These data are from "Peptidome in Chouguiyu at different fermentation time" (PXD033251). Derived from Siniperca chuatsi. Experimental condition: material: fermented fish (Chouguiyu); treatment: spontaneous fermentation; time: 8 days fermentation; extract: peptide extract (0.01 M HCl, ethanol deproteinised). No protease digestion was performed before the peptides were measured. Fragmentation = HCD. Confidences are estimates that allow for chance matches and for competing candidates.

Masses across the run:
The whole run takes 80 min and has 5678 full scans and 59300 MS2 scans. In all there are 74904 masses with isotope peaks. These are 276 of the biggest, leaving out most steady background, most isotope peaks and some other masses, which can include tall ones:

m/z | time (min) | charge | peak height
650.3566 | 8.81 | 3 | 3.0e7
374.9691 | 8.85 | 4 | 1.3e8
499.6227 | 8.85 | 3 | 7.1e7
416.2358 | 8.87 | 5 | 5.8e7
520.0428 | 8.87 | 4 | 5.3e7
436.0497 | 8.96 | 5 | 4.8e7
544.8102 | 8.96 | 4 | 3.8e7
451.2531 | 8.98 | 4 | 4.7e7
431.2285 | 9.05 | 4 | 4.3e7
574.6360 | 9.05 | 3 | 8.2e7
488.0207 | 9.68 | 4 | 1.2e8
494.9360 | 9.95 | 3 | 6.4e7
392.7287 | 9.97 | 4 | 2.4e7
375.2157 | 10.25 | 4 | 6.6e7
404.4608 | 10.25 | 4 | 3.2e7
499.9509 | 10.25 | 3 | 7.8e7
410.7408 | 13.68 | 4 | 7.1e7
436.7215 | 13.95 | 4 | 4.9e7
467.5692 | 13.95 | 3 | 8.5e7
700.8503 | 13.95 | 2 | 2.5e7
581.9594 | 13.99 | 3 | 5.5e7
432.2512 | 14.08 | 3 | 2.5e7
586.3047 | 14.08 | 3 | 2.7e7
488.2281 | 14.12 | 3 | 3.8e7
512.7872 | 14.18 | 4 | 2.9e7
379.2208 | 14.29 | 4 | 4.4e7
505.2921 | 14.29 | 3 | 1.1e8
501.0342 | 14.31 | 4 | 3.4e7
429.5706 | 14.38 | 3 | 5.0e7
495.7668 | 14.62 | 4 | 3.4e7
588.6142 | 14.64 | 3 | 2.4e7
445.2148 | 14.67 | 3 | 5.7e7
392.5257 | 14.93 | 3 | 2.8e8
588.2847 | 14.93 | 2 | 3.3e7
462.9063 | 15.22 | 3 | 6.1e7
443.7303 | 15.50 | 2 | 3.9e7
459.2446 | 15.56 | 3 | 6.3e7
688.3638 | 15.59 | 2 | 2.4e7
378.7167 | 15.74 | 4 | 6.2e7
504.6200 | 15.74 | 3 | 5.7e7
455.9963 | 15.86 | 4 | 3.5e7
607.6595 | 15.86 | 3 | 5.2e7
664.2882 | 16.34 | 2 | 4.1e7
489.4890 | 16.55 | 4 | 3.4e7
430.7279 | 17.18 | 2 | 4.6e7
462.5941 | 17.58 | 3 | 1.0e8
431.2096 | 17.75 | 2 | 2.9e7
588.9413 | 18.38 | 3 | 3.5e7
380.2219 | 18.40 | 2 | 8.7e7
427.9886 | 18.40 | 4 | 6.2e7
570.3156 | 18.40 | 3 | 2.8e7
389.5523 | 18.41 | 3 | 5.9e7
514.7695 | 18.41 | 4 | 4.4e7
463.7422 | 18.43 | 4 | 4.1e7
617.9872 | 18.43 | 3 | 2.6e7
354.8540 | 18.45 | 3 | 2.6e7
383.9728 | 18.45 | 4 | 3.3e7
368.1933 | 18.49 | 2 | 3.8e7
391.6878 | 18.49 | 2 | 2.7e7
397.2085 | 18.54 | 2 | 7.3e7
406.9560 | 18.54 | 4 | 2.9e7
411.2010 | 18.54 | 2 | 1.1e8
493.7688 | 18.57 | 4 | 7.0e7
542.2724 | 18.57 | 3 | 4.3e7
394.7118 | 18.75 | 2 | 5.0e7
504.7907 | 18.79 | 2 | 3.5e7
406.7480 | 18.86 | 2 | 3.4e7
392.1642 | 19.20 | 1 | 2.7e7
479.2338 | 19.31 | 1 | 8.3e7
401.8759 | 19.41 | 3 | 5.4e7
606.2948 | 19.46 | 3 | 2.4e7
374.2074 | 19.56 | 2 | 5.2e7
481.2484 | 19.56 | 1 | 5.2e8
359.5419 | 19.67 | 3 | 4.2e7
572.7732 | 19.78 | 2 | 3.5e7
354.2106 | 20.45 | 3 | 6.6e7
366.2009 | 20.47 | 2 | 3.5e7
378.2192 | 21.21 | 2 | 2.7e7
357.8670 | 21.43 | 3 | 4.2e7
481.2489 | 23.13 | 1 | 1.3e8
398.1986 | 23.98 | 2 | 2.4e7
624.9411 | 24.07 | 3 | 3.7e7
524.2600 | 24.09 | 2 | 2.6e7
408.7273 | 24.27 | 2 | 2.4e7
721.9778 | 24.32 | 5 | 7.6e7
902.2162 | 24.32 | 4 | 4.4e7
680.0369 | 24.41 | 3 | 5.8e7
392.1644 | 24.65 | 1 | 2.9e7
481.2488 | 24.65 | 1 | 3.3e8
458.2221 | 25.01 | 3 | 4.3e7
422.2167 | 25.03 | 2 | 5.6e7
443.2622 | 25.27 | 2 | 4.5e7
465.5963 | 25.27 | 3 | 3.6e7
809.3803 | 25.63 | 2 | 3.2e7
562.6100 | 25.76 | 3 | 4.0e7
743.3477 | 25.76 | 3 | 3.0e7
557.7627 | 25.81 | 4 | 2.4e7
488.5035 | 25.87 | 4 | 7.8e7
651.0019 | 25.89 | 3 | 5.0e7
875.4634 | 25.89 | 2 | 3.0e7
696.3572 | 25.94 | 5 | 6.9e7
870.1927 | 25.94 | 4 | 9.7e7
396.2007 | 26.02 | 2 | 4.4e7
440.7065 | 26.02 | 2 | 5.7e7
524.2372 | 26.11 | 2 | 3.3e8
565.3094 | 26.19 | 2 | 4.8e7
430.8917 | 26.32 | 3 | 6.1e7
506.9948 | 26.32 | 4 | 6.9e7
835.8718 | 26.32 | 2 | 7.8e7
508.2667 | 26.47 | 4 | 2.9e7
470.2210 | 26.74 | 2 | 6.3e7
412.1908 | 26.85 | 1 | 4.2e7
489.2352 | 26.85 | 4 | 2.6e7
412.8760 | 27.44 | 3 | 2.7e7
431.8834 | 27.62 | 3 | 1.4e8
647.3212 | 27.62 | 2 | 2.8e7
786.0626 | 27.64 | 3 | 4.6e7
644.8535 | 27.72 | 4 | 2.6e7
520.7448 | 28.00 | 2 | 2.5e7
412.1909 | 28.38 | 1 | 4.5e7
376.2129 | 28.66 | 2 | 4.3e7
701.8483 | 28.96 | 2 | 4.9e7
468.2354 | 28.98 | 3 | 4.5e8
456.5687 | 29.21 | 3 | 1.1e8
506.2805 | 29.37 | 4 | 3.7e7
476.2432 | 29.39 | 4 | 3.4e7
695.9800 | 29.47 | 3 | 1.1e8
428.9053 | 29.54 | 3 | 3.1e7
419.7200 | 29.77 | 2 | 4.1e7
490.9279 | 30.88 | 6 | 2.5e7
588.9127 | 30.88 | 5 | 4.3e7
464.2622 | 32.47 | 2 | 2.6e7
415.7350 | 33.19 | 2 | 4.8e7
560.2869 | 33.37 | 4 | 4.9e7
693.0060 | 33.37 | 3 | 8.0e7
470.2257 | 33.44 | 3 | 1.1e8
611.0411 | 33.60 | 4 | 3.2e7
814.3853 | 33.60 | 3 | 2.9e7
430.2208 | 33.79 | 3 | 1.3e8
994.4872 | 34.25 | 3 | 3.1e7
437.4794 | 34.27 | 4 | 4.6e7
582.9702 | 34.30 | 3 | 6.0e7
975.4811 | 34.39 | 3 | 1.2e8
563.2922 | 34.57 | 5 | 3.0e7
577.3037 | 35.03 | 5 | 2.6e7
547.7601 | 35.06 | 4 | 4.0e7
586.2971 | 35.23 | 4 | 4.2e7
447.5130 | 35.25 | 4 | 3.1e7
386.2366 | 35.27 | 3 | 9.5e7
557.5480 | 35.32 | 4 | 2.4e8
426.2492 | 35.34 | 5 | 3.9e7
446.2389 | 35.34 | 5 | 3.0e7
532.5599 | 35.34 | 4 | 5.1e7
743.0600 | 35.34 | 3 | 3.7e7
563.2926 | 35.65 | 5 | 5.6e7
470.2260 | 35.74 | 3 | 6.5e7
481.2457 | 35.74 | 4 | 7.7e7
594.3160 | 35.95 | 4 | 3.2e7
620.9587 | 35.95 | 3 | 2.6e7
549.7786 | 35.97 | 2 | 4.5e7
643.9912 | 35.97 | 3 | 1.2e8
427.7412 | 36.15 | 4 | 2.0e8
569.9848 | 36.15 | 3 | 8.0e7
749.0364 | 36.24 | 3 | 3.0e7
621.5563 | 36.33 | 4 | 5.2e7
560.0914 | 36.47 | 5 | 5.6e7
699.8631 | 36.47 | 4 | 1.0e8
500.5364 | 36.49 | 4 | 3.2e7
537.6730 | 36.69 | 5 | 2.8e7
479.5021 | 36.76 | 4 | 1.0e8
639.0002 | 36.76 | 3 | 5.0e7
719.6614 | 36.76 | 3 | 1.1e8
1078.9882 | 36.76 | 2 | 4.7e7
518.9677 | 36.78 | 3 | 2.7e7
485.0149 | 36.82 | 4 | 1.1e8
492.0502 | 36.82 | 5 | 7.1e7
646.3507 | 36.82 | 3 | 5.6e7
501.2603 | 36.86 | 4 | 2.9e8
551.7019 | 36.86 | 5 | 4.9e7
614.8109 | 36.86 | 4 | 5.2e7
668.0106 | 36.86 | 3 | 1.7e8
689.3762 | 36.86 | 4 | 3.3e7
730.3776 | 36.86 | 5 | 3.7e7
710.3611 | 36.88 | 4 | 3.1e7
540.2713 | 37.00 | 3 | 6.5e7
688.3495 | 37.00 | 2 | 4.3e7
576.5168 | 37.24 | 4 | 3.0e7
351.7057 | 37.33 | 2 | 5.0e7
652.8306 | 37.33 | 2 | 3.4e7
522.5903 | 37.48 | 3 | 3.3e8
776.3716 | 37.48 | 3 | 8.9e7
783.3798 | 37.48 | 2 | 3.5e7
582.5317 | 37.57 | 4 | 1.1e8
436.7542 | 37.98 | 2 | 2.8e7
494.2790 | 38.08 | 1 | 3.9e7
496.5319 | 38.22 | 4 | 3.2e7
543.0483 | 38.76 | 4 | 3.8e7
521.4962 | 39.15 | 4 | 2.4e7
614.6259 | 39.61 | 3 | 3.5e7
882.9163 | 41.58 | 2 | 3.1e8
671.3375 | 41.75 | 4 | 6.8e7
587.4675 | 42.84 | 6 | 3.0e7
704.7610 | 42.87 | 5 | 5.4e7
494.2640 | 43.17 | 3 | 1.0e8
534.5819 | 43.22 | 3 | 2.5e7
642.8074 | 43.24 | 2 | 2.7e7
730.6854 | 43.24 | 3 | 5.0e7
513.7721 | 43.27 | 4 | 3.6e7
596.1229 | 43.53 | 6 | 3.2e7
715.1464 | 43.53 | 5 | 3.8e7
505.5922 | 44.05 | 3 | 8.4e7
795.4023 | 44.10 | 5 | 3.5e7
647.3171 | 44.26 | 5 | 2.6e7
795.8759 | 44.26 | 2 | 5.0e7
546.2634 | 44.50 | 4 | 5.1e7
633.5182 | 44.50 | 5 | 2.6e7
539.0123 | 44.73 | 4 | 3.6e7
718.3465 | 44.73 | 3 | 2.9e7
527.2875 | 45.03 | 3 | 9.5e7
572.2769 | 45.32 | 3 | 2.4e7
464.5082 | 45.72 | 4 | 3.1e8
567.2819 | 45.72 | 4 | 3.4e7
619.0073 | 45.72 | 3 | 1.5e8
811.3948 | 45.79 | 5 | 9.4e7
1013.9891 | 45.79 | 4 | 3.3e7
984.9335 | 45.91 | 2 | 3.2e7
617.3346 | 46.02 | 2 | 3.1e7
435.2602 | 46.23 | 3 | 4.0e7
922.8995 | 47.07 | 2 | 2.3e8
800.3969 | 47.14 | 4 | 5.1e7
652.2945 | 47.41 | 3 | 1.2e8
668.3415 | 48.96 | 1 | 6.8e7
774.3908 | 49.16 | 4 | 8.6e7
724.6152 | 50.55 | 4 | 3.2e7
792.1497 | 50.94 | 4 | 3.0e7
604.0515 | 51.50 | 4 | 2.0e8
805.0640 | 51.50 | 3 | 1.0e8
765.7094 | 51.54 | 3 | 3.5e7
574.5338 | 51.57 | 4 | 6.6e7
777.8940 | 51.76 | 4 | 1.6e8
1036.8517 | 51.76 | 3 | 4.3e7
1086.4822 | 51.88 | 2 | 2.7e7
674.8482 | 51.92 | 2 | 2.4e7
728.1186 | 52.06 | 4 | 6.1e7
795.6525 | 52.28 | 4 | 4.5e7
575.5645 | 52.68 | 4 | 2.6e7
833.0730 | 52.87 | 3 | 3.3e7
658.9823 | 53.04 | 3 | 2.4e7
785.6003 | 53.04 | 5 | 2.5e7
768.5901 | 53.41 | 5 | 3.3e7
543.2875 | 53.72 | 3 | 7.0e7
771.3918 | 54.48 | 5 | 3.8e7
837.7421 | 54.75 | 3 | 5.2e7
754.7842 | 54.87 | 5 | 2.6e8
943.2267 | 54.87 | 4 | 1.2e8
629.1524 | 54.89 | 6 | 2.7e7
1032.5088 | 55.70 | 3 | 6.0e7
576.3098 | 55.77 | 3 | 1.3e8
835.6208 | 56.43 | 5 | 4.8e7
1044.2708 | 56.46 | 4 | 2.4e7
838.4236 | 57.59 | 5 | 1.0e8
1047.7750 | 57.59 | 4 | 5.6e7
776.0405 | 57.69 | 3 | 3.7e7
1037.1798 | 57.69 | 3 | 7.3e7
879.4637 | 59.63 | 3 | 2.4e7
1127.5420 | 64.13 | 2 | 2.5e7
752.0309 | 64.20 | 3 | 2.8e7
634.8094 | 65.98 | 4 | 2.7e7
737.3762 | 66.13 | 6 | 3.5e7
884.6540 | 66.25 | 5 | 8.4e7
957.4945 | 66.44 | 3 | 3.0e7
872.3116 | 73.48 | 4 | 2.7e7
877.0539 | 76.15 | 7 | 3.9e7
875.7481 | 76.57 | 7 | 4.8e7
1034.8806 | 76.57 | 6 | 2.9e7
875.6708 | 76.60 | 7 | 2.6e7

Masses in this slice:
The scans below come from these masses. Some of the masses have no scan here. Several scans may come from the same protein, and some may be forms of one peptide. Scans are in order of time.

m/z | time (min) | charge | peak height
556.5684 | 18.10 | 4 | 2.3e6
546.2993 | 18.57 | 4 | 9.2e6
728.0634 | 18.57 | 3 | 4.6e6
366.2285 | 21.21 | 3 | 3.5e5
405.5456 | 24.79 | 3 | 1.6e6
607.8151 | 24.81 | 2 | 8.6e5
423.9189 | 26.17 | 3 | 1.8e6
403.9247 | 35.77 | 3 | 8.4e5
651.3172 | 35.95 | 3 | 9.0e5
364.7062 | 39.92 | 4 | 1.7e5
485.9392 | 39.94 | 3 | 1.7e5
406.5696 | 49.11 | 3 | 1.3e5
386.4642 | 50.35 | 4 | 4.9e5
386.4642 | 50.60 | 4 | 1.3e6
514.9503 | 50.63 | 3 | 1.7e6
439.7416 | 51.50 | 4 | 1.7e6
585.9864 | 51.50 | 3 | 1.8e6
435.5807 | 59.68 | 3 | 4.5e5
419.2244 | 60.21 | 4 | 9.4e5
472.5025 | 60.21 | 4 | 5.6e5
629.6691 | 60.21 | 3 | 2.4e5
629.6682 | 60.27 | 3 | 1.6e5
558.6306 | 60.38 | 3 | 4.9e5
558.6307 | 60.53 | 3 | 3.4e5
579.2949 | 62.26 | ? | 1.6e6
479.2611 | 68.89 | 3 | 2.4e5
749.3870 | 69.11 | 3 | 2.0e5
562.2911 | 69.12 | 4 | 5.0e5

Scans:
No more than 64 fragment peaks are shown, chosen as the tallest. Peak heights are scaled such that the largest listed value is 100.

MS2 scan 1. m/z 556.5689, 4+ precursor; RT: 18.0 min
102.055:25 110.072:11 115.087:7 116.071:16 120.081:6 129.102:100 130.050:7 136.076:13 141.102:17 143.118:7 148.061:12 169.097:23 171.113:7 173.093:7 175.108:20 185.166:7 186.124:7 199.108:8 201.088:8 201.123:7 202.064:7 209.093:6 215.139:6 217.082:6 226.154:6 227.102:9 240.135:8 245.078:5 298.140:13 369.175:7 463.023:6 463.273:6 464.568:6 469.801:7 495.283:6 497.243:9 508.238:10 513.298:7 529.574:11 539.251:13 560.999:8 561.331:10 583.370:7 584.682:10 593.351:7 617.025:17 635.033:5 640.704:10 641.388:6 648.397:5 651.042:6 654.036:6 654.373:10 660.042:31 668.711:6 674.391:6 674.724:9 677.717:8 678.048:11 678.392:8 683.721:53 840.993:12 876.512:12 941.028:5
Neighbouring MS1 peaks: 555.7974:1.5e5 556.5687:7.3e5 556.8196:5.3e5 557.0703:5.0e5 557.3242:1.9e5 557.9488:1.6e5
Peak identities: {"683.721": "b18³⁺", "660.042": "b17³⁺", "102.055": "immonium E", "175.108": "y2", "617.025": "b16³⁺", "298.140": "int. EPA", "840.993": "b14²⁺", "561.331": "b14³⁺ 13C", "560.999": "b14³⁺", "369.175": "int. PAEA", "593.351": "b15³⁺", "469.801": "b8²⁺", "583.370": "b5"}
Likeliest peptide: RANLKQVKKEVKEEPAEAVG [very likely]
From: Troponin I (B9VJM2, Siniperca chuatsi)

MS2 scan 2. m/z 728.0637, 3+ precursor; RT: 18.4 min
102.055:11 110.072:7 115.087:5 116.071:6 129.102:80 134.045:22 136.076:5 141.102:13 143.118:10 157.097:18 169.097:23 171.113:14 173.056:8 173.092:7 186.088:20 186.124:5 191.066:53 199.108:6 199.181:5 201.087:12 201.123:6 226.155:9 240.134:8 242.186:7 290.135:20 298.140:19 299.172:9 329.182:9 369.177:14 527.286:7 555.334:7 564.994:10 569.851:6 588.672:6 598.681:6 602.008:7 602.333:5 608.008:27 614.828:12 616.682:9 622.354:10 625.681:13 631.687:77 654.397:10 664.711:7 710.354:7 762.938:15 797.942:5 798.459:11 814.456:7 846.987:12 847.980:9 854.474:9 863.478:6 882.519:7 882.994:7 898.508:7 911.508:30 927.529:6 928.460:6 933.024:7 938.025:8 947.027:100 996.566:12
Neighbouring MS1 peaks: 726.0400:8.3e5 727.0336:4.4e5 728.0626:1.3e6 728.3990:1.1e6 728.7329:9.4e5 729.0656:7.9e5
Peak identities: {"947.027": "b17²⁺", "191.066": "y2", "911.508": "b16²⁺", "134.045": "y1", "186.088": "b2", "290.135": "y3", "298.140": "int. EPA", "762.938": "b13²⁺", "369.177": "int. PAEA", "846.987": "b15²⁺", "996.566": "b18²⁺", "102.055": "immonium E", "654.397": "b6", "299.172": "b3", "173.056": "y2-H2O", "938.025": "b17-H2O²⁺", "569.851": "b10²⁺"}
Likeliest peptide: ANLKQVKKEVKEEPAEAVGD [near certain]
From: Troponin I (B9VJM2, Siniperca chuatsi)

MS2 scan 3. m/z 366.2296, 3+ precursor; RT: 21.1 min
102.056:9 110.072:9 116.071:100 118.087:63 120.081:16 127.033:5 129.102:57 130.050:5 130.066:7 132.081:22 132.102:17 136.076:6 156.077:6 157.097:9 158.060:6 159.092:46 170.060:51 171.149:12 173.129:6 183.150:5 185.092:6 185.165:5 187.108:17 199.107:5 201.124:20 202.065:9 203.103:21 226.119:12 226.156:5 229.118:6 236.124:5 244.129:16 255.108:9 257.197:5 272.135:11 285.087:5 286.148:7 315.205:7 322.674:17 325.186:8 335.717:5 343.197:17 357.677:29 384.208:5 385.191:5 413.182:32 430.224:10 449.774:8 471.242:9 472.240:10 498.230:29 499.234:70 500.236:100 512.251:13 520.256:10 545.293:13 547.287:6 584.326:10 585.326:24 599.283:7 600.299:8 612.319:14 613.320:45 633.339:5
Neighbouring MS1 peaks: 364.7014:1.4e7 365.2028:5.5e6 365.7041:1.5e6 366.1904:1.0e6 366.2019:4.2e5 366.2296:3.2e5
Peak identities: {"187.108": "y2", "171.149": "a2", "449.774": "y9²⁺", "315.205": "y3", "335.717": "y7²⁺"}
Likeliest peptide: VVDLAGVKKPA [long shot]
From: Troponin I (B9VJM2, Siniperca chuatsi), if the peptide is right

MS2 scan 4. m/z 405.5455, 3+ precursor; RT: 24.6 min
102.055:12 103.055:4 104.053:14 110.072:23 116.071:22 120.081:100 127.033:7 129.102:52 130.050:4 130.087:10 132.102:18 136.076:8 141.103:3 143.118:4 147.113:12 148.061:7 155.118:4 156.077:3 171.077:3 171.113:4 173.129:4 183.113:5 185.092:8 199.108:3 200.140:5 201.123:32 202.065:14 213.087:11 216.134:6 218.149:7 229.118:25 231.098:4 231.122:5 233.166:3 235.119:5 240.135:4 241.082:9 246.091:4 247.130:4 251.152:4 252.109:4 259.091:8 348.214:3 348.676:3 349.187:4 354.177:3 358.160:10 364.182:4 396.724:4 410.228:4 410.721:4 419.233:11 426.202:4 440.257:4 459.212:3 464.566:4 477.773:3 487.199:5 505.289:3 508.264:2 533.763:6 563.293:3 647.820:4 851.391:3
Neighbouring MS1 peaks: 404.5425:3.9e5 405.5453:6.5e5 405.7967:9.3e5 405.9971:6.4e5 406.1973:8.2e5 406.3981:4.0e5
Peak identities: {"229.118": "y2-H2O", "110.072": "immonium H", "132.102": "y1", "104.053": "immonium M", "419.233": "b8²⁺", "533.763": "b10-NH3²⁺", "171.113": "b2", "247.130": "y2", "143.118": "a2", "240.135": "b3-H2O", "410.228": "b8-H2O²⁺", "410.721": "b8-NH3²⁺", "505.289": "b5-H2O"}
Likeliest peptide: LGSKHTVNMDL [very likely]
From: Troponin I (B9VJM2, Siniperca chuatsi)

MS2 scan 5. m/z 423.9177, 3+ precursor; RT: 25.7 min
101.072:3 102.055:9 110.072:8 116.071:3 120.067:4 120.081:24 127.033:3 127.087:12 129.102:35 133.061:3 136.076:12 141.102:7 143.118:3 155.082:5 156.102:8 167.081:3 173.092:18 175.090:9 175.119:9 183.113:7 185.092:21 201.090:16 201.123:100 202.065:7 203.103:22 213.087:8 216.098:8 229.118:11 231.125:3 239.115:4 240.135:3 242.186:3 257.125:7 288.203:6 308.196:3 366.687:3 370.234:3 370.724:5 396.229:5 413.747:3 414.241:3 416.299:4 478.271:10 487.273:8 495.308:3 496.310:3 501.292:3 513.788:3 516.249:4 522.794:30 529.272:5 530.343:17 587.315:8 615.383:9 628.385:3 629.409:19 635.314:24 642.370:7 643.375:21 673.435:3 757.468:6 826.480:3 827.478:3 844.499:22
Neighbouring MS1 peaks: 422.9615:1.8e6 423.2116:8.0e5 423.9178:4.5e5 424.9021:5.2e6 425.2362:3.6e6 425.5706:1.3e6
Peak identities: {"102.055": "y1-H2O", "175.090": "a2", "110.072": "immonium H", "257.125": "y2", "529.272": "y5", "120.067": "y1", "239.115": "y2-H2O", "628.385": "b6", "413.747": "y8²⁺", "826.480": "y8"}
Likeliest peptide: AMLKALLGSKHT [very likely]
From: Troponin I (B9VJM2, Siniperca chuatsi)

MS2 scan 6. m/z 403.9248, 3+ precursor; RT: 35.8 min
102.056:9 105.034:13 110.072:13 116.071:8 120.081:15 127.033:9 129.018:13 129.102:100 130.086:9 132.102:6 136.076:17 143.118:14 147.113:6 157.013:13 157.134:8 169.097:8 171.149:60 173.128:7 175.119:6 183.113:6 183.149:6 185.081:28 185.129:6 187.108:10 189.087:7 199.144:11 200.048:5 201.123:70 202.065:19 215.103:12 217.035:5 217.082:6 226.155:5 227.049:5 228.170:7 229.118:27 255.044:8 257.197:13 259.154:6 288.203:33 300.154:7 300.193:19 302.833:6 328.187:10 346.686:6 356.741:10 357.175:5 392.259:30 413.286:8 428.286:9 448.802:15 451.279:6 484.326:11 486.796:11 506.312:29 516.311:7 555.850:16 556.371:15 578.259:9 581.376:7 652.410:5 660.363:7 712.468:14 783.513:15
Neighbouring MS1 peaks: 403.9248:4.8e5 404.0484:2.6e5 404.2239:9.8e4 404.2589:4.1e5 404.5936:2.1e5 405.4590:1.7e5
Peak identities: {"171.149": "a2", "392.259": "y8²⁺", "506.312": "y10²⁺", "300.193": "y3", "555.850": "y11²⁺", "783.513": "y8", "448.802": "y9²⁺", "712.468": "y7", "199.144": "b2", "356.741": "y7²⁺", "328.187": "int. VDL", "428.286": "y4", "413.286": "int. GVKK", "300.154": "int. DLA", "185.129": "y2-H2O", "132.102": "y1", "357.175": "int. DLAG"}
Likeliest peptide: VVDLAGVKKPAL [near certain]
From: Troponin I (B9VJM2, Siniperca chuatsi)

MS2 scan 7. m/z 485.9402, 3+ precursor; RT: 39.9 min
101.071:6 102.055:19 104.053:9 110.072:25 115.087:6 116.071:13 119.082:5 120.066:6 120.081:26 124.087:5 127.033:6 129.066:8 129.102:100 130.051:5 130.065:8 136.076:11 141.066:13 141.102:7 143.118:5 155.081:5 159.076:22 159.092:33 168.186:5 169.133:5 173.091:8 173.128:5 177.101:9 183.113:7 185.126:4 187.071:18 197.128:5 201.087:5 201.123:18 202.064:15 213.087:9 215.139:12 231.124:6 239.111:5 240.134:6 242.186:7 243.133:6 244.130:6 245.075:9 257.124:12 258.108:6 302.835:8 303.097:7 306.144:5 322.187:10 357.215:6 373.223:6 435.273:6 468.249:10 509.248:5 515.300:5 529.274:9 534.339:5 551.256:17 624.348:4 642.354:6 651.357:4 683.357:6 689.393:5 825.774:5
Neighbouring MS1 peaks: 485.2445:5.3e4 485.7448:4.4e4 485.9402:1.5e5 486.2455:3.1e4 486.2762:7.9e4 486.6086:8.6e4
Compared with scan 5, this peptide measures about 186.07 Da heavier. Shared peaks include scan 5's y1, y2 and y5.
Peak identities: {"110.072": "immonium H", "159.076": "a2", "102.055": "y1-H2O", "187.071": "b2", "257.124": "y2", "104.053": "immonium M", "529.274": "y5", "129.066": "y2²⁺", "120.066": "y1", "642.354": "y6", "683.357": "b7-H2O", "258.108": "b3", "534.339": "y10²⁺", "239.111": "y2-H2O", "624.348": "y6-H2O"}
Likeliest peptide: ADAMLKALLGSKHT [very likely]
From: Troponin I (B9VJM2, Siniperca chuatsi)

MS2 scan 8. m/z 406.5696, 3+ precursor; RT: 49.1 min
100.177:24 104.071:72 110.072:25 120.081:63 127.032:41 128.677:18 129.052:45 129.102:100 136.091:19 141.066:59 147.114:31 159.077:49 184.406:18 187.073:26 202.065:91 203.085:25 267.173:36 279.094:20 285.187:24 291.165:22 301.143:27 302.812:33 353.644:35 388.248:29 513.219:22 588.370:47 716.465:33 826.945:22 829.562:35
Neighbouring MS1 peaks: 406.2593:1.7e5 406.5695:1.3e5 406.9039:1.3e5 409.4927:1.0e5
Peak identities: {"129.102": "y1-H2O", "159.077": "a2", "588.370": "y6", "829.562": "y8", "716.465": "y7", "147.114": "y1", "187.073": "b2", "291.165": "y3"}
Likeliest peptide: ADAMLKALLGSK [near certain]
From: Troponin I (B9VJM2, Siniperca chuatsi)

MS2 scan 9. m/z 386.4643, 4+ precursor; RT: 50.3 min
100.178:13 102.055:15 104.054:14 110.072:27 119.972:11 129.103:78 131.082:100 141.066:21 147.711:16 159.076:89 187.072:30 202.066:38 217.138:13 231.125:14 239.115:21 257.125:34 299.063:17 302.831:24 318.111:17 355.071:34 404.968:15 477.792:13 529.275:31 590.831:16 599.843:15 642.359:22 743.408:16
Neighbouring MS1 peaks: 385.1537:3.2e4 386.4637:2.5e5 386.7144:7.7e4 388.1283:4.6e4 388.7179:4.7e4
Against scan 7, this peptide measures about 87.03 Da heavier. Recurring here: scan 7's y2, y5 and y6.
Peak identities: {"131.082": "a2", "159.076": "b2", "257.125": "y2", "529.275": "y5", "187.072": "int. AD", "110.072": "immonium H", "642.359": "y6", "239.115": "y2-H2O", "141.066": "b2-H2O", "318.111": "int. DAM", "102.055": "y1-H2O", "104.054": "immonium M", "477.792": "y9²⁺"}
Likeliest peptide: SADAMLKALLGSKHT [very likely]
From: Troponin I (B9VJM2, Siniperca chuatsi)

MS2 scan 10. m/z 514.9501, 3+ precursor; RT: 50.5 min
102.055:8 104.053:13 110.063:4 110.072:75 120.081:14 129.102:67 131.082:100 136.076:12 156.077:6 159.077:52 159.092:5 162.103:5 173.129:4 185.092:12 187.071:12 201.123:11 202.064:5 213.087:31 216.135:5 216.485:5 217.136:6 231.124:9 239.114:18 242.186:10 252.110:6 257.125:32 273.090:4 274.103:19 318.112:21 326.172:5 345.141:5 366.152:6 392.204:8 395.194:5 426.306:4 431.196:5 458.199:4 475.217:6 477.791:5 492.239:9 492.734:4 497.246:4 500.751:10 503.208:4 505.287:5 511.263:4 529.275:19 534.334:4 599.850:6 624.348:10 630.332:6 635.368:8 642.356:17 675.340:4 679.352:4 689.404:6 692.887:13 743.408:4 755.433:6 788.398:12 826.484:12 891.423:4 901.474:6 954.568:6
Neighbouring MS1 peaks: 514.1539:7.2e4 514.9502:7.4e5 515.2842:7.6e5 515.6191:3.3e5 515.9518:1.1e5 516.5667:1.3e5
Same neutral mass as scan 9, at another charge and at about the same time. Recurring here: that scan's b2, y2, y5, y6 and y9²⁺.
Peak identities: {"131.082": "a2", "110.072": "immonium H", "159.077": "b2", "257.125": "y2", "318.112": "int. DAM", "529.275": "y5", "274.103": "b3", "239.114": "y2-H2O", "642.356": "y6", "692.887": "y13²⁺", "104.053": "immonium M", "826.484": "y8", "788.398": "b8", "187.071": "int. AD", "242.186": "int. LK", "624.348": "y6-H2O", "635.368": "y12²⁺", "102.055": "y1-H2O", "599.850": "y11²⁺", "954.568": "y9", "901.474": "b9", "755.433": "y7", "477.791": "y9²⁺", "345.141": "b4", "431.196": "int. DAML", "216.135": "int. SK", "511.263": "y5-H2O", "426.306": "int. LKAL", "534.334": "y10²⁺"}
Likeliest peptide: SADAMLKALLGSKHT [near certain]
From: Troponin I (B9VJM2, Siniperca chuatsi)

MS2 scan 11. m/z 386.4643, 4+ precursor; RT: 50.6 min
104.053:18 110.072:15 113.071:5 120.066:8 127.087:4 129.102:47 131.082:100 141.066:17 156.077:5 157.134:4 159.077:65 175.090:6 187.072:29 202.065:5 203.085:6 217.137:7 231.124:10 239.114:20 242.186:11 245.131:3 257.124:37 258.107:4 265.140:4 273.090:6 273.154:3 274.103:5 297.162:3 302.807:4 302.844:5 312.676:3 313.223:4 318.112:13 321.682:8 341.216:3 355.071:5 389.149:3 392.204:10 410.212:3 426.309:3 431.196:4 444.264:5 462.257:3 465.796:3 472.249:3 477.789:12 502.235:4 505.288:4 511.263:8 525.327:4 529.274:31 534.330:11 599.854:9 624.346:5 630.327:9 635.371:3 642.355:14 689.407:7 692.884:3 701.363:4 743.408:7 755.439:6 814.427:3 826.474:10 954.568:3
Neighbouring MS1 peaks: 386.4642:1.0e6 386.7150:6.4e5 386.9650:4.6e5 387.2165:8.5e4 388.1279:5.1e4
Same precursor as scan 9 and at about the same time. Recurring here: that scan's b2, y2, y5, y6 and y9²⁺.
Peak identities: {"131.082": "a2", "159.077": "b2", "257.124": "y2", "529.274": "y5", "187.072": "int. AD", "239.114": "y2-H2O", "104.053": "immonium M", "141.066": "b2-H2O", "110.072": "immonium H", "642.355": "y6", "318.112": "int. DAM", "477.789": "y9²⁺", "534.330": "y10²⁺", "242.186": "int. LK", "826.474": "y8", "599.854": "y11²⁺", "511.263": "y5-H2O", "120.066": "y1", "321.682": "y6²⁺", "217.137": "int. ML-CO", "203.085": "int. AM", "755.439": "y7", "175.090": "int. AM-CO", "624.346": "y6-H2O", "444.264": "int. AMLK", "274.103": "b3", "258.107": "int. ADA", "431.196": "int. DAML", "265.140": "y5²⁺", "313.223": "int. LKA", "525.327": "y10-H2O²⁺", "954.568": "y9", "462.257": "y13³⁺", "426.309": "int. LKAL", "245.131": "int. ML", "273.154": "int. GSK", "410.212": "int. GSKH", "635.371": "y12²⁺", "472.249": "y4", "692.884": "y13²⁺", "389.149": "int. ADAM", "312.676": "y6-H2O²⁺"}
Likeliest peptide: SADAMLKALLGSKHT [near certain]
From: Troponin I (B9VJM2, Siniperca chuatsi)

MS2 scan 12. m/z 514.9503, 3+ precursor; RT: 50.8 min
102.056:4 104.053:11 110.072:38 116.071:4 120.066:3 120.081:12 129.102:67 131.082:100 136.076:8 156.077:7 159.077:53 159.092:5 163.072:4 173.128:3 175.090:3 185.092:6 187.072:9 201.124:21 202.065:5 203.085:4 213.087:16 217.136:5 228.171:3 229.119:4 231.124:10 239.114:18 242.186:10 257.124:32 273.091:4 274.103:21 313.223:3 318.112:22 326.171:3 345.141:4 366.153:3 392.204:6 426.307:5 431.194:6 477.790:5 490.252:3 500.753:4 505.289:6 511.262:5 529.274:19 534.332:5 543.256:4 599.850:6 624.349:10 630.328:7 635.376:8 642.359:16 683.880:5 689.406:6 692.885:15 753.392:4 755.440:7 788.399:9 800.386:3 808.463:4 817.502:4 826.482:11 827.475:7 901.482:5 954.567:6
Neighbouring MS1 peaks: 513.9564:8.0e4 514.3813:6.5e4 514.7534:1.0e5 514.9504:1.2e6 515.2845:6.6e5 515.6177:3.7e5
The same precursor as scan 10 and at about the same time. The peaks in common include scan 10's y7, y8, y9, y9²⁺, y10²⁺, y11²⁺, y12²⁺ and y13²⁺.
Peak identities: {"131.082": "a2", "159.077": "b2", "110.072": "immonium H", "257.124": "y2", "318.112": "int. DAM", "274.103": "b3", "529.274": "y5", "239.114": "y2-H2O", "642.359": "y6", "692.885": "y13²⁺", "826.482": "y8", "104.053": "immonium M", "242.186": "int. LK", "624.349": "y6-H2O", "788.399": "b8", "187.072": "int. AD", "635.376": "y12²⁺", "755.440": "y7", "954.567": "y9", "431.194": "int. DAML", "599.850": "y11²⁺", "534.332": "y10²⁺", "426.307": "int. LKAL", "477.790": "y9²⁺", "511.262": "y5-H2O", "683.880": "y13-H2O²⁺", "901.482": "b9", "203.085": "int. AM", "345.141": "b4", "102.056": "y1-H2O", "808.463": "y8-H2O", "120.066": "y1", "313.223": "int. LKA", "175.090": "int. AM-CO"}
Likeliest peptide: SADAMLKALLGSKHT [near certain]
From: Troponin I (B9VJM2, Siniperca chuatsi)

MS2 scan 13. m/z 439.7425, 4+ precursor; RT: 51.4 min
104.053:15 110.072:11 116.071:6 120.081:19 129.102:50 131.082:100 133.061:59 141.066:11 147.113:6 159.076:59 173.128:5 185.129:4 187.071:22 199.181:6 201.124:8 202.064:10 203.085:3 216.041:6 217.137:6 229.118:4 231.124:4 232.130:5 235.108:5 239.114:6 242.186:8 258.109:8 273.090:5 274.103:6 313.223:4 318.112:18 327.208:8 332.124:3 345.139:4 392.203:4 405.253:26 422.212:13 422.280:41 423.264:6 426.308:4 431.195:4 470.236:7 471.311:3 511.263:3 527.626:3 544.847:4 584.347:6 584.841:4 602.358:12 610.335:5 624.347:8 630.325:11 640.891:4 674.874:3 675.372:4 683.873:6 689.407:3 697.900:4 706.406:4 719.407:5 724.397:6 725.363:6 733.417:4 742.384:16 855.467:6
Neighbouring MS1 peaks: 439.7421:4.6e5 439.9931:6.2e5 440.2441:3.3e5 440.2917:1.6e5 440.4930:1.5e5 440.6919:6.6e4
Compared with scan 12, the neutral mass is about 213.11 Da heavier. Shared peaks include scan 12's b2, b3 and b4. Moved by the same mass, divided by the ion's charge: that scan's y2 to 470.236 (y4 here), y5 to 742.384 (y7 here), y6 to 855.467 (y8 here), y9²⁺ to 584.347 (y11²⁺ here), y10²⁺ to 640.891 (y12²⁺ here).
Peak identities: {"131.082": "a2", "133.061": "y1", "159.076": "b2", "187.071": "int. AD", "318.112": "int. DAM", "742.384": "y7", "104.053": "immonium M", "110.072": "immonium H", "141.066": "b2-H2O", "258.109": "int. ADA", "242.186": "int. LK", "201.124": "int. TV", "470.236": "y4", "584.347": "y11²⁺", "274.103": "b3", "855.467": "y8", "239.114": "int. HT", "725.363": "y7-NH3", "173.128": "int. TV-CO", "232.130": "y2", "426.308": "int. LKAL", "706.406": "y13²⁺", "640.891": "y12²⁺", "733.417": "y14-NH3²⁺", "313.223": "int. LKA", "697.900": "y13-NH3²⁺", "345.139": "b4", "431.195": "int. DAML", "185.129": "int. AL", "203.085": "int. AM"}
Likeliest peptide: SADAMLKALLGSKHTVN [near certain]
From: Troponin I (B9VJM2, Siniperca chuatsi)

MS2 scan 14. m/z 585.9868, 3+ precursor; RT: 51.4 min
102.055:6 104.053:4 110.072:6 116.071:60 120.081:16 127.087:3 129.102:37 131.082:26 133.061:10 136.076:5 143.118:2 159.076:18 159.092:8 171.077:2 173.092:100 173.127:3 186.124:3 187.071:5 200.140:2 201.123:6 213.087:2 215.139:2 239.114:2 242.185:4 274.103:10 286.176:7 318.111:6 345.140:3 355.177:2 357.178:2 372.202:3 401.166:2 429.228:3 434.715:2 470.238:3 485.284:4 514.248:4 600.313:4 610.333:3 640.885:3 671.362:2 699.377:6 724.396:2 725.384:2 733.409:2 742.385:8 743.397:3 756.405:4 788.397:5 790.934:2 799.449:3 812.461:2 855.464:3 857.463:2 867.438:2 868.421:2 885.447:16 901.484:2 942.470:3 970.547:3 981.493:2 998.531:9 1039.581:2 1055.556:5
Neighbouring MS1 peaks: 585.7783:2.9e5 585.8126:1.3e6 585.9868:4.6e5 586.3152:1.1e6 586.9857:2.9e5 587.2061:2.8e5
The same neutral mass as scan 13, at another charge and at about the same time. The peaks in common include scan 13's b2, b3, b4, y1, y4, y7, y8 and y12²⁺.
Peak identities: {"131.082": "a2", "159.076": "b2", "274.103": "b3", "133.061": "y1", "742.385": "y7", "318.111": "int. DAM", "110.072": "immonium H", "788.397": "b8", "104.053": "immonium M", "855.464": "y8", "799.449": "y15²⁺", "470.238": "y4", "345.140": "b4", "640.885": "y12²⁺", "901.484": "b9", "812.461": "b16²⁺", "1039.581": "y10", "733.409": "y14-NH3²⁺", "790.934": "y15-NH3²⁺"}
Likeliest peptide: SADAMLKALLGSKHTVN [near certain]
From: Troponin I (B9VJM2, Siniperca chuatsi)

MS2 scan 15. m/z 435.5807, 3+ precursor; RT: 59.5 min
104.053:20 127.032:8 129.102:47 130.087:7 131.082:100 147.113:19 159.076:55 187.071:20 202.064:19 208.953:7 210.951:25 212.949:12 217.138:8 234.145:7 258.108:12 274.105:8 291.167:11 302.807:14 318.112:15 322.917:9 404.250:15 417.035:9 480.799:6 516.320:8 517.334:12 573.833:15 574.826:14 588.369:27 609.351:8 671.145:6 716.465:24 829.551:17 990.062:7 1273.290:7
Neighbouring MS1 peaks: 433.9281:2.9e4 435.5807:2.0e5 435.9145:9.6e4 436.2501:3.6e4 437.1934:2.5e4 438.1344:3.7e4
Against scan 8, the neutral mass is about 87.03 Da heavier. Recurring here: scan 8's y1, y3, y6, y7 and y8. Shifted by that mass: scan 8's b2 to 274.105 (b3 here).
Peak identities: {"131.082": "a2", "159.076": "b2", "129.102": "y1-H2O", "588.369": "y6", "716.465": "y7", "187.071": "int. AD", "104.053": "immonium M", "147.113": "y1", "829.551": "y8", "573.833": "y11²⁺", "404.250": "y4", "318.112": "int. DAM", "517.334": "y5", "258.108": "int. ADA", "291.167": "y3", "516.320": "y10²⁺", "274.105": "b3", "609.351": "y12²⁺", "130.087": "y1-NH3", "234.145": "y2", "480.799": "y9²⁺"}
Likeliest peptide: SADAMLKALLGSK [near certain]
From: Troponin I (B9VJM2, Siniperca chuatsi)

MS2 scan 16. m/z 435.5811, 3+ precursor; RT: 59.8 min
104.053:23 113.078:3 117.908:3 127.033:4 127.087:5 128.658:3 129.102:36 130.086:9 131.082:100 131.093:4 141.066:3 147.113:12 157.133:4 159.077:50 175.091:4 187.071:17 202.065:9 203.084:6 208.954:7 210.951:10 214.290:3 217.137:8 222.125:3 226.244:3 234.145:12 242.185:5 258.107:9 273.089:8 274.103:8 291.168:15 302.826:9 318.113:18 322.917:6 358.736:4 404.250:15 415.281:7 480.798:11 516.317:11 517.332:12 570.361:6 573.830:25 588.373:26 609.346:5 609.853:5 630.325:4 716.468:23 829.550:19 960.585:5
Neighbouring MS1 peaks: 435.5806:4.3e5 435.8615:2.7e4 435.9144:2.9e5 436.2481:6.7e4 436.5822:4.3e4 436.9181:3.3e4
Same precursor as scan 15 and at about the same time. The peaks in common include that scan's y5, y6, y7, y8, y9²⁺, y10²⁺, y11²⁺ and y12²⁺.
Peak identities: {"131.082": "a2", "159.077": "b2", "129.102": "y1-H2O", "588.373": "y6", "573.830": "y11²⁺", "104.053": "immonium M", "716.468": "y7", "829.550": "y8", "318.113": "int. DAM", "187.071": "int. AD", "291.168": "y3", "404.250": "y4", "147.113": "y1", "234.145": "y2", "517.332": "y5", "516.317": "y10²⁺", "480.798": "y9²⁺", "258.107": "int. ADA", "130.086": "y1-NH3", "274.103": "b3", "415.281": "y8²⁺", "203.084": "int. AM", "570.361": "y6-H2O", "609.853": "y12²⁺ 13C", "609.346": "y12²⁺", "960.585": "y9", "242.185": "int. LK", "358.736": "y7²⁺", "175.091": "int. AM-CO", "141.066": "b2-H2O"}
Likeliest peptide: SADAMLKALLGSK [near certain]
From: Troponin I (B9VJM2, Siniperca chuatsi)

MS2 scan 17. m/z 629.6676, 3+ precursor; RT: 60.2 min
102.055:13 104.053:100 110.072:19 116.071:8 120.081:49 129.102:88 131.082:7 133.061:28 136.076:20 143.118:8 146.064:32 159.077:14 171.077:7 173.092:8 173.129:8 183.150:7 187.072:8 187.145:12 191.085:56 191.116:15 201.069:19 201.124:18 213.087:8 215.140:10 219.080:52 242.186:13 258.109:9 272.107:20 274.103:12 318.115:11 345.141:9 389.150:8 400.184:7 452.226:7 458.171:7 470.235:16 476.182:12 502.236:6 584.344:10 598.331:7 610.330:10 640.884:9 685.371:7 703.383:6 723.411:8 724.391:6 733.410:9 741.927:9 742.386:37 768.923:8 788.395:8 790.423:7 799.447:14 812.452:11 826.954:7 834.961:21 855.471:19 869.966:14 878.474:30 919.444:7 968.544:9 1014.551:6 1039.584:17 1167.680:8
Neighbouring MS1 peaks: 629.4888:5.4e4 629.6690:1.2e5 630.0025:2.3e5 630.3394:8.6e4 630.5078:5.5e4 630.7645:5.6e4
Compared with scan 13, this peptide measures about 131.04 Da heavier. Shared peaks include scan 13's y1, y4, y7, y8, y11²⁺ and y12²⁺. Shifted by that mass: that scan's b4 to 476.182 (b5 here).
Peak identities: {"104.053": "immonium M", "191.085": "a2", "219.080": "b2", "742.386": "y7", "878.474": "y17²⁺", "133.061": "y1", "834.961": "y16²⁺", "272.107": "b3-H2O", "110.072": "immonium H", "201.069": "b2-H2O", "855.471": "y8", "201.124": "int. TV", "1039.584": "y10", "470.235": "y4", "799.447": "y15²⁺", "869.966": "y17-NH3²⁺", "159.077": "int. SA", "242.186": "int. LK", "274.103": "int. SAD", "476.182": "b5", "318.115": "int. DAM", "584.344": "y11²⁺", "968.544": "y9", "258.109": "int. ADA", "733.410": "y14-NH3²⁺", "640.884": "y12²⁺", "345.141": "int. SADA", "741.927": "y14²⁺", "173.129": "int. TV-CO", "389.150": "int. ADAM", "1167.680": "y11", "187.072": "int. AD", "131.082": "int. SA-CO", "458.171": "b5-H2O", "598.331": "y5", "790.423": "y15-H2O²⁺", "452.226": "y4-H2O", "919.444": "b9", "685.371": "y6"}
Likeliest peptide: MSADAMLKALLGSKHTVN [near certain]
From: Troponin I (B9VJM2, Siniperca chuatsi)

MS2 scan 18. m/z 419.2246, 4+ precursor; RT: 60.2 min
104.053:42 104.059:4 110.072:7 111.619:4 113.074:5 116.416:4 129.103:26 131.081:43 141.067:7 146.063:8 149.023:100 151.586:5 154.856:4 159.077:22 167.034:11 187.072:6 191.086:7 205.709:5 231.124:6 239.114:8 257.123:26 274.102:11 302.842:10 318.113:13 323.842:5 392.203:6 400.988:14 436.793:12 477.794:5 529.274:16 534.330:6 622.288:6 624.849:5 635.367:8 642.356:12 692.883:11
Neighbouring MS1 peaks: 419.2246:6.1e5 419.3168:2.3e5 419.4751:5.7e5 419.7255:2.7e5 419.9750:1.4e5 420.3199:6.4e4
Against scan 12, this peptide measures about 131.04 Da heavier. Shared peaks include that scan's y2, y5, y6, y9²⁺, y10²⁺, y12²⁺ and y13²⁺.
Peak identities: {"104.053": "immonium M", "257.123": "y2", "529.274": "y5", "318.113": "int. DAM", "642.356": "y6", "274.102": "int. SAD", "692.883": "y13²⁺", "635.367": "y12²⁺", "239.114": "y2-H2O", "191.086": "a2", "110.072": "immonium H", "534.330": "y10²⁺", "477.794": "y9²⁺"}
Likeliest peptide: MSADAMLKALLGSKHT [very likely]
From: Troponin I (B9VJM2, Siniperca chuatsi)

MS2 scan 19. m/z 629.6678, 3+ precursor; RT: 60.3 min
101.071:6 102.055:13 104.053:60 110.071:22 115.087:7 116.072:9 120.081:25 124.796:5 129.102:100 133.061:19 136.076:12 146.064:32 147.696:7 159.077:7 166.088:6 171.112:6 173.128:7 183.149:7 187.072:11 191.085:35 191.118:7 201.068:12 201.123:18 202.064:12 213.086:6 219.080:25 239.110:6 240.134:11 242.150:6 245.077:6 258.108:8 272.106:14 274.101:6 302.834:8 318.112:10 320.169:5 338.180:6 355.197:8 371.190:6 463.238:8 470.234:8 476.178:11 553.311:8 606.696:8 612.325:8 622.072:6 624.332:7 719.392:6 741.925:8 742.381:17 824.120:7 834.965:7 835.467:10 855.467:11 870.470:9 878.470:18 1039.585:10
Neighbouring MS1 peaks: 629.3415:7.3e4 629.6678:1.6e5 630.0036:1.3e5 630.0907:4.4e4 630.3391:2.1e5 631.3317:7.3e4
Same precursor as scan 17 and at about the same time. Recurring here: that scan's y1, y4, y7, y8, y10, y14²⁺, y16²⁺ and y17²⁺.
Peak identities: {"104.053": "immonium M", "191.085": "a2", "219.080": "b2", "110.071": "immonium H", "133.061": "y1", "878.470": "y17²⁺", "742.381": "y7", "272.106": "b3-H2O", "201.068": "b2-H2O", "476.178": "b5", "855.467": "y8", "835.467": "y16²⁺ 13C", "1039.585": "y10", "318.112": "int. DAM", "741.925": "y14²⁺", "258.108": "int. ADA", "470.234": "y4", "834.965": "y16²⁺", "274.101": "int. SAD", "338.180": "int. HTV", "320.169": "int. HTV-H2O"}
Likeliest peptide: MSADAMLKALLGSKHTVN [near certain]
From: Troponin I (B9VJM2, Siniperca chuatsi)

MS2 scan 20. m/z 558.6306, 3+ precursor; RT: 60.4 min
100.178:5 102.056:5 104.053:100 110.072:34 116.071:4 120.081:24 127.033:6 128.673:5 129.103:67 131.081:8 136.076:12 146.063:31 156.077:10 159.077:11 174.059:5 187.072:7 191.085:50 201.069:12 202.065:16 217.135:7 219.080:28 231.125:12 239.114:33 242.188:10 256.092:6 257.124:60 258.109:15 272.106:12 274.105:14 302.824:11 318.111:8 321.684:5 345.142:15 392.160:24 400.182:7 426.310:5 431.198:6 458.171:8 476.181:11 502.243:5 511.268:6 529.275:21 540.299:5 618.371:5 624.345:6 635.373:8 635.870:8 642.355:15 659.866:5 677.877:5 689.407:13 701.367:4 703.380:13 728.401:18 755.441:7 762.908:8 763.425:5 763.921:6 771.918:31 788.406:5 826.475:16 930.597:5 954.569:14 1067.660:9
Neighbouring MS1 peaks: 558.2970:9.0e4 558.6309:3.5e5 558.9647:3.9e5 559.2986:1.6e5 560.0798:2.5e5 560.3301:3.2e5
The same neutral mass as scan 18, in a different charge state and at about the same time. The peaks in common include scan 18's y2, y5, y6 and y12²⁺.
Peak identities: {"104.053": "immonium M", "257.124": "y2", "191.085": "a2", "110.072": "immonium H", "239.114": "y2-H2O", "771.918": "y15²⁺", "219.080": "b2", "529.275": "y5", "728.401": "y14²⁺", "826.475": "y8", "345.142": "int. SADA", "642.355": "y6", "258.109": "int. ADA", "274.105": "int. SAD", "954.569": "y9", "272.106": "b3-H2O", "201.069": "b2-H2O", "476.181": "b5", "159.077": "int. SA", "242.188": "int. LK", "1067.660": "y10", "635.870": "y12²⁺ 13C", "762.908": "y15-H2O²⁺", "458.171": "b5-H2O", "131.081": "int. SA-CO", "635.373": "y12²⁺", "318.111": "int. DAM", "755.441": "y7", "187.072": "int. AD", "511.268": "y5-H2O", "624.345": "y6-H2O", "256.092": "int. SAD-H2O", "431.198": "int. DAML", "321.684": "y6²⁺", "426.310": "int. LKAL", "102.056": "y1-H2O"}
Likeliest peptide: MSADAMLKALLGSKHT [near certain]
From: Troponin I (B9VJM2, Siniperca chuatsi)

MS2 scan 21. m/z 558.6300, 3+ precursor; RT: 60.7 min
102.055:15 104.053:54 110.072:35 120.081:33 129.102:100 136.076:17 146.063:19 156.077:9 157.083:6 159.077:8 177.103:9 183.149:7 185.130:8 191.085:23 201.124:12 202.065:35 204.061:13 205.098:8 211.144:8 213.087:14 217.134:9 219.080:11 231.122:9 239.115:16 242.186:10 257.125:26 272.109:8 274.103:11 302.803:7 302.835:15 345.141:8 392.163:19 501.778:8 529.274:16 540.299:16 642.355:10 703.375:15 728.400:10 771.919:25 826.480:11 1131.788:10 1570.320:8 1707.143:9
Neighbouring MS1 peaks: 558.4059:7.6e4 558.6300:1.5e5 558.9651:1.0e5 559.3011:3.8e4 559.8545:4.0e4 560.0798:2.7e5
Same neutral mass as scan 18, in a different charge state and at about the same time. The peaks in common include that scan's y2, y5 and y6.
Peak identities: {"104.053": "immonium M", "110.072": "immonium H", "257.125": "y2", "771.919": "y15²⁺", "191.085": "a2", "529.274": "y5", "239.115": "y2-H2O", "102.055": "y1-H2O", "274.103": "int. SAD", "826.480": "y8", "219.080": "b2", "642.355": "y6", "728.400": "y14²⁺", "345.141": "int. SADA", "272.109": "b3-H2O"}
Likeliest peptide: MSADAMLKALLGSKHT [very likely]
From: Troponin I (B9VJM2, Siniperca chuatsi)

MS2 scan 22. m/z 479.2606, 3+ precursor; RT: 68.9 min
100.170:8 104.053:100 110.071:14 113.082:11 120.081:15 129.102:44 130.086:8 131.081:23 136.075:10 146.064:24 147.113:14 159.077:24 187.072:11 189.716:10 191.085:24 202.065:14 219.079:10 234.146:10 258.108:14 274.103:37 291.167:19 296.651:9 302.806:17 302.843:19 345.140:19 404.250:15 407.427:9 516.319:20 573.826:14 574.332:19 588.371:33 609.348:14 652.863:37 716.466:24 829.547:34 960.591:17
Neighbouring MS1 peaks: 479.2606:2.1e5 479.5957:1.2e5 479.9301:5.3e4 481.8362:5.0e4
Compared with scan 16, this peptide measures about 131.04 Da heavier. Recurring here: scan 16's y4, y6, y7, y8, y9, y10²⁺, y11²⁺ and y12²⁺.
Peak identities: {"104.053": "immonium M", "129.102": "y1-H2O", "652.863": "y13²⁺", "274.103": "int. SAD", "829.547": "y8", "588.371": "y6", "716.466": "y7", "191.085": "a2", "159.077": "int. SA", "131.081": "int. SA-CO", "516.319": "y10²⁺", "574.332": "y11²⁺ 13C", "291.167": "y3", "345.140": "int. SADA", "960.591": "y9", "404.250": "y4", "573.826": "y11²⁺", "609.348": "y12²⁺", "258.108": "int. ADA", "147.113": "y1", "187.072": "int. AD", "219.079": "b2", "234.146": "y2", "130.086": "y1-NH3"}
Likeliest peptide: MSADAMLKALLGSK [near certain]
From: Troponin I (B9VJM2, Siniperca chuatsi)

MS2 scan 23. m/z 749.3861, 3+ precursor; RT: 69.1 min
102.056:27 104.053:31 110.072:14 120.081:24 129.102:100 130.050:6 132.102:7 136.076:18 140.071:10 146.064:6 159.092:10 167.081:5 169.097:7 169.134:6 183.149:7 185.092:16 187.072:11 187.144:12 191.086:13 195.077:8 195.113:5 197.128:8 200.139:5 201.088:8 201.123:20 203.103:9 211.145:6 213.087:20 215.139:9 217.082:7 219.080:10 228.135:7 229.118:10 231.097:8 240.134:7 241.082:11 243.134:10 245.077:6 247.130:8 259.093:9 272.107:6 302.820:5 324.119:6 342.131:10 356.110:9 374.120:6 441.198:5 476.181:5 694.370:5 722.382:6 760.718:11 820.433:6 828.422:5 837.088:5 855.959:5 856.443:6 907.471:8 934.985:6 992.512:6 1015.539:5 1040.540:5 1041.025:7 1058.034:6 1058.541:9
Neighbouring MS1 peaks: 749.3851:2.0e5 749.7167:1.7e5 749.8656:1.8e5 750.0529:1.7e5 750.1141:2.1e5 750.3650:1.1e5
Compared with scan 4, this peptide measures about 1031.52 Da heavier. Shared peaks include that scan's y1 and y2. Shifted by that mass, divided by the ion's charge: scan 4's b8²⁺ to 934.985 (b18²⁺ here).
Peak identities: {"104.053": "immonium M", "110.072": "immonium H", "191.086": "a2", "219.080": "b2", "229.118": "y2-H2O", "1058.541": "b20²⁺ 13C", "247.130": "y2", "132.102": "y1", "1058.034": "b20²⁺", "272.107": "b3-H2O", "934.985": "b18²⁺", "476.181": "b5", "828.422": "b16²⁺"}
Likeliest peptide: MSADAMLKALLGSKHTVNMDL [very likely]
From: Troponin I (B9VJM2, Siniperca chuatsi)

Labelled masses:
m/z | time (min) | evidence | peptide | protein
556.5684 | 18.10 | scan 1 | RANLKQVKKEVKEEPAEAVG | Troponin I (B9VJM2)
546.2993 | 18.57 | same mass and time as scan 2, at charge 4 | ANLKQVKKEVKEEPAEAVGD | Troponin I (B9VJM2)
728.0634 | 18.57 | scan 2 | ANLKQVKKEVKEEPAEAVGD | Troponin I (B9VJM2)
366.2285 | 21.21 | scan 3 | VVDLAGVKKPA (only a guess) | Troponin I (B9VJM2), if the peptide is right
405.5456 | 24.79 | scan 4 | LGSKHTVNMDL | Troponin I (B9VJM2)
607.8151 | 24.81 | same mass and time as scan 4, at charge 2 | LGSKHTVNMDL | Troponin I (B9VJM2)
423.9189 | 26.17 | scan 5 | AMLKALLGSKHT | Troponin I (B9VJM2)
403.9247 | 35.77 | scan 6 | VVDLAGVKKPAL | Troponin I (B9VJM2)
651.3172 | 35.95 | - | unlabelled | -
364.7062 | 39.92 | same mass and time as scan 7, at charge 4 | ADAMLKALLGSKHT | Troponin I (B9VJM2)
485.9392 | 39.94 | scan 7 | ADAMLKALLGSKHT | Troponin I (B9VJM2)
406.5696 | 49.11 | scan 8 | ADAMLKALLGSK | Troponin I (B9VJM2)
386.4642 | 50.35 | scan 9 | SADAMLKALLGSKHT | Troponin I (B9VJM2)
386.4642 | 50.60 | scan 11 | SADAMLKALLGSKHT | Troponin I (B9VJM2)
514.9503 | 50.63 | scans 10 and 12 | SADAMLKALLGSKHT | Troponin I (B9VJM2)
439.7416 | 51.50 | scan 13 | SADAMLKALLGSKHTVN | Troponin I (B9VJM2)
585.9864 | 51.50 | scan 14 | SADAMLKALLGSKHTVN | Troponin I (B9VJM2)
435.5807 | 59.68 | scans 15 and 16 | SADAMLKALLGSK | Troponin I (B9VJM2)
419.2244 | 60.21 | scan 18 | MSADAMLKALLGSKHT | Troponin I (B9VJM2)
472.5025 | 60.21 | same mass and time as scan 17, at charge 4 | MSADAMLKALLGSKHTVN | Troponin I (B9VJM2)
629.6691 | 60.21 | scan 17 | MSADAMLKALLGSKHTVN | Troponin I (B9VJM2)
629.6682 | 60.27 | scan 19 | MSADAMLKALLGSKHTVN | Troponin I (B9VJM2)
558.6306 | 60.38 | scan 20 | MSADAMLKALLGSKHT | Troponin I (B9VJM2)
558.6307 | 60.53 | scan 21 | MSADAMLKALLGSKHT | Troponin I (B9VJM2)
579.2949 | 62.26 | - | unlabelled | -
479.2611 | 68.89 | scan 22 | MSADAMLKALLGSK | Troponin I (B9VJM2)
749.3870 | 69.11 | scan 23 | MSADAMLKALLGSKHTVNMDL | Troponin I (B9VJM2)
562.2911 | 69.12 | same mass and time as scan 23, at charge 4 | MSADAMLKALLGSKHTVNMDL | Troponin I (B9VJM2)

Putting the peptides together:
- Scans 1, 2, 4, 5, 6, 7, 8, 9, 10, 11, 12, 13, 14, 15, 16, 17, 18, 19, 20, 21, 22 and 23: 14 peptides of Troponin I (B9VJM2, Siniperca chuatsi). These scans cover residues 96-107 and 112-153 of its 171 residues. Scan 3 may belong here too.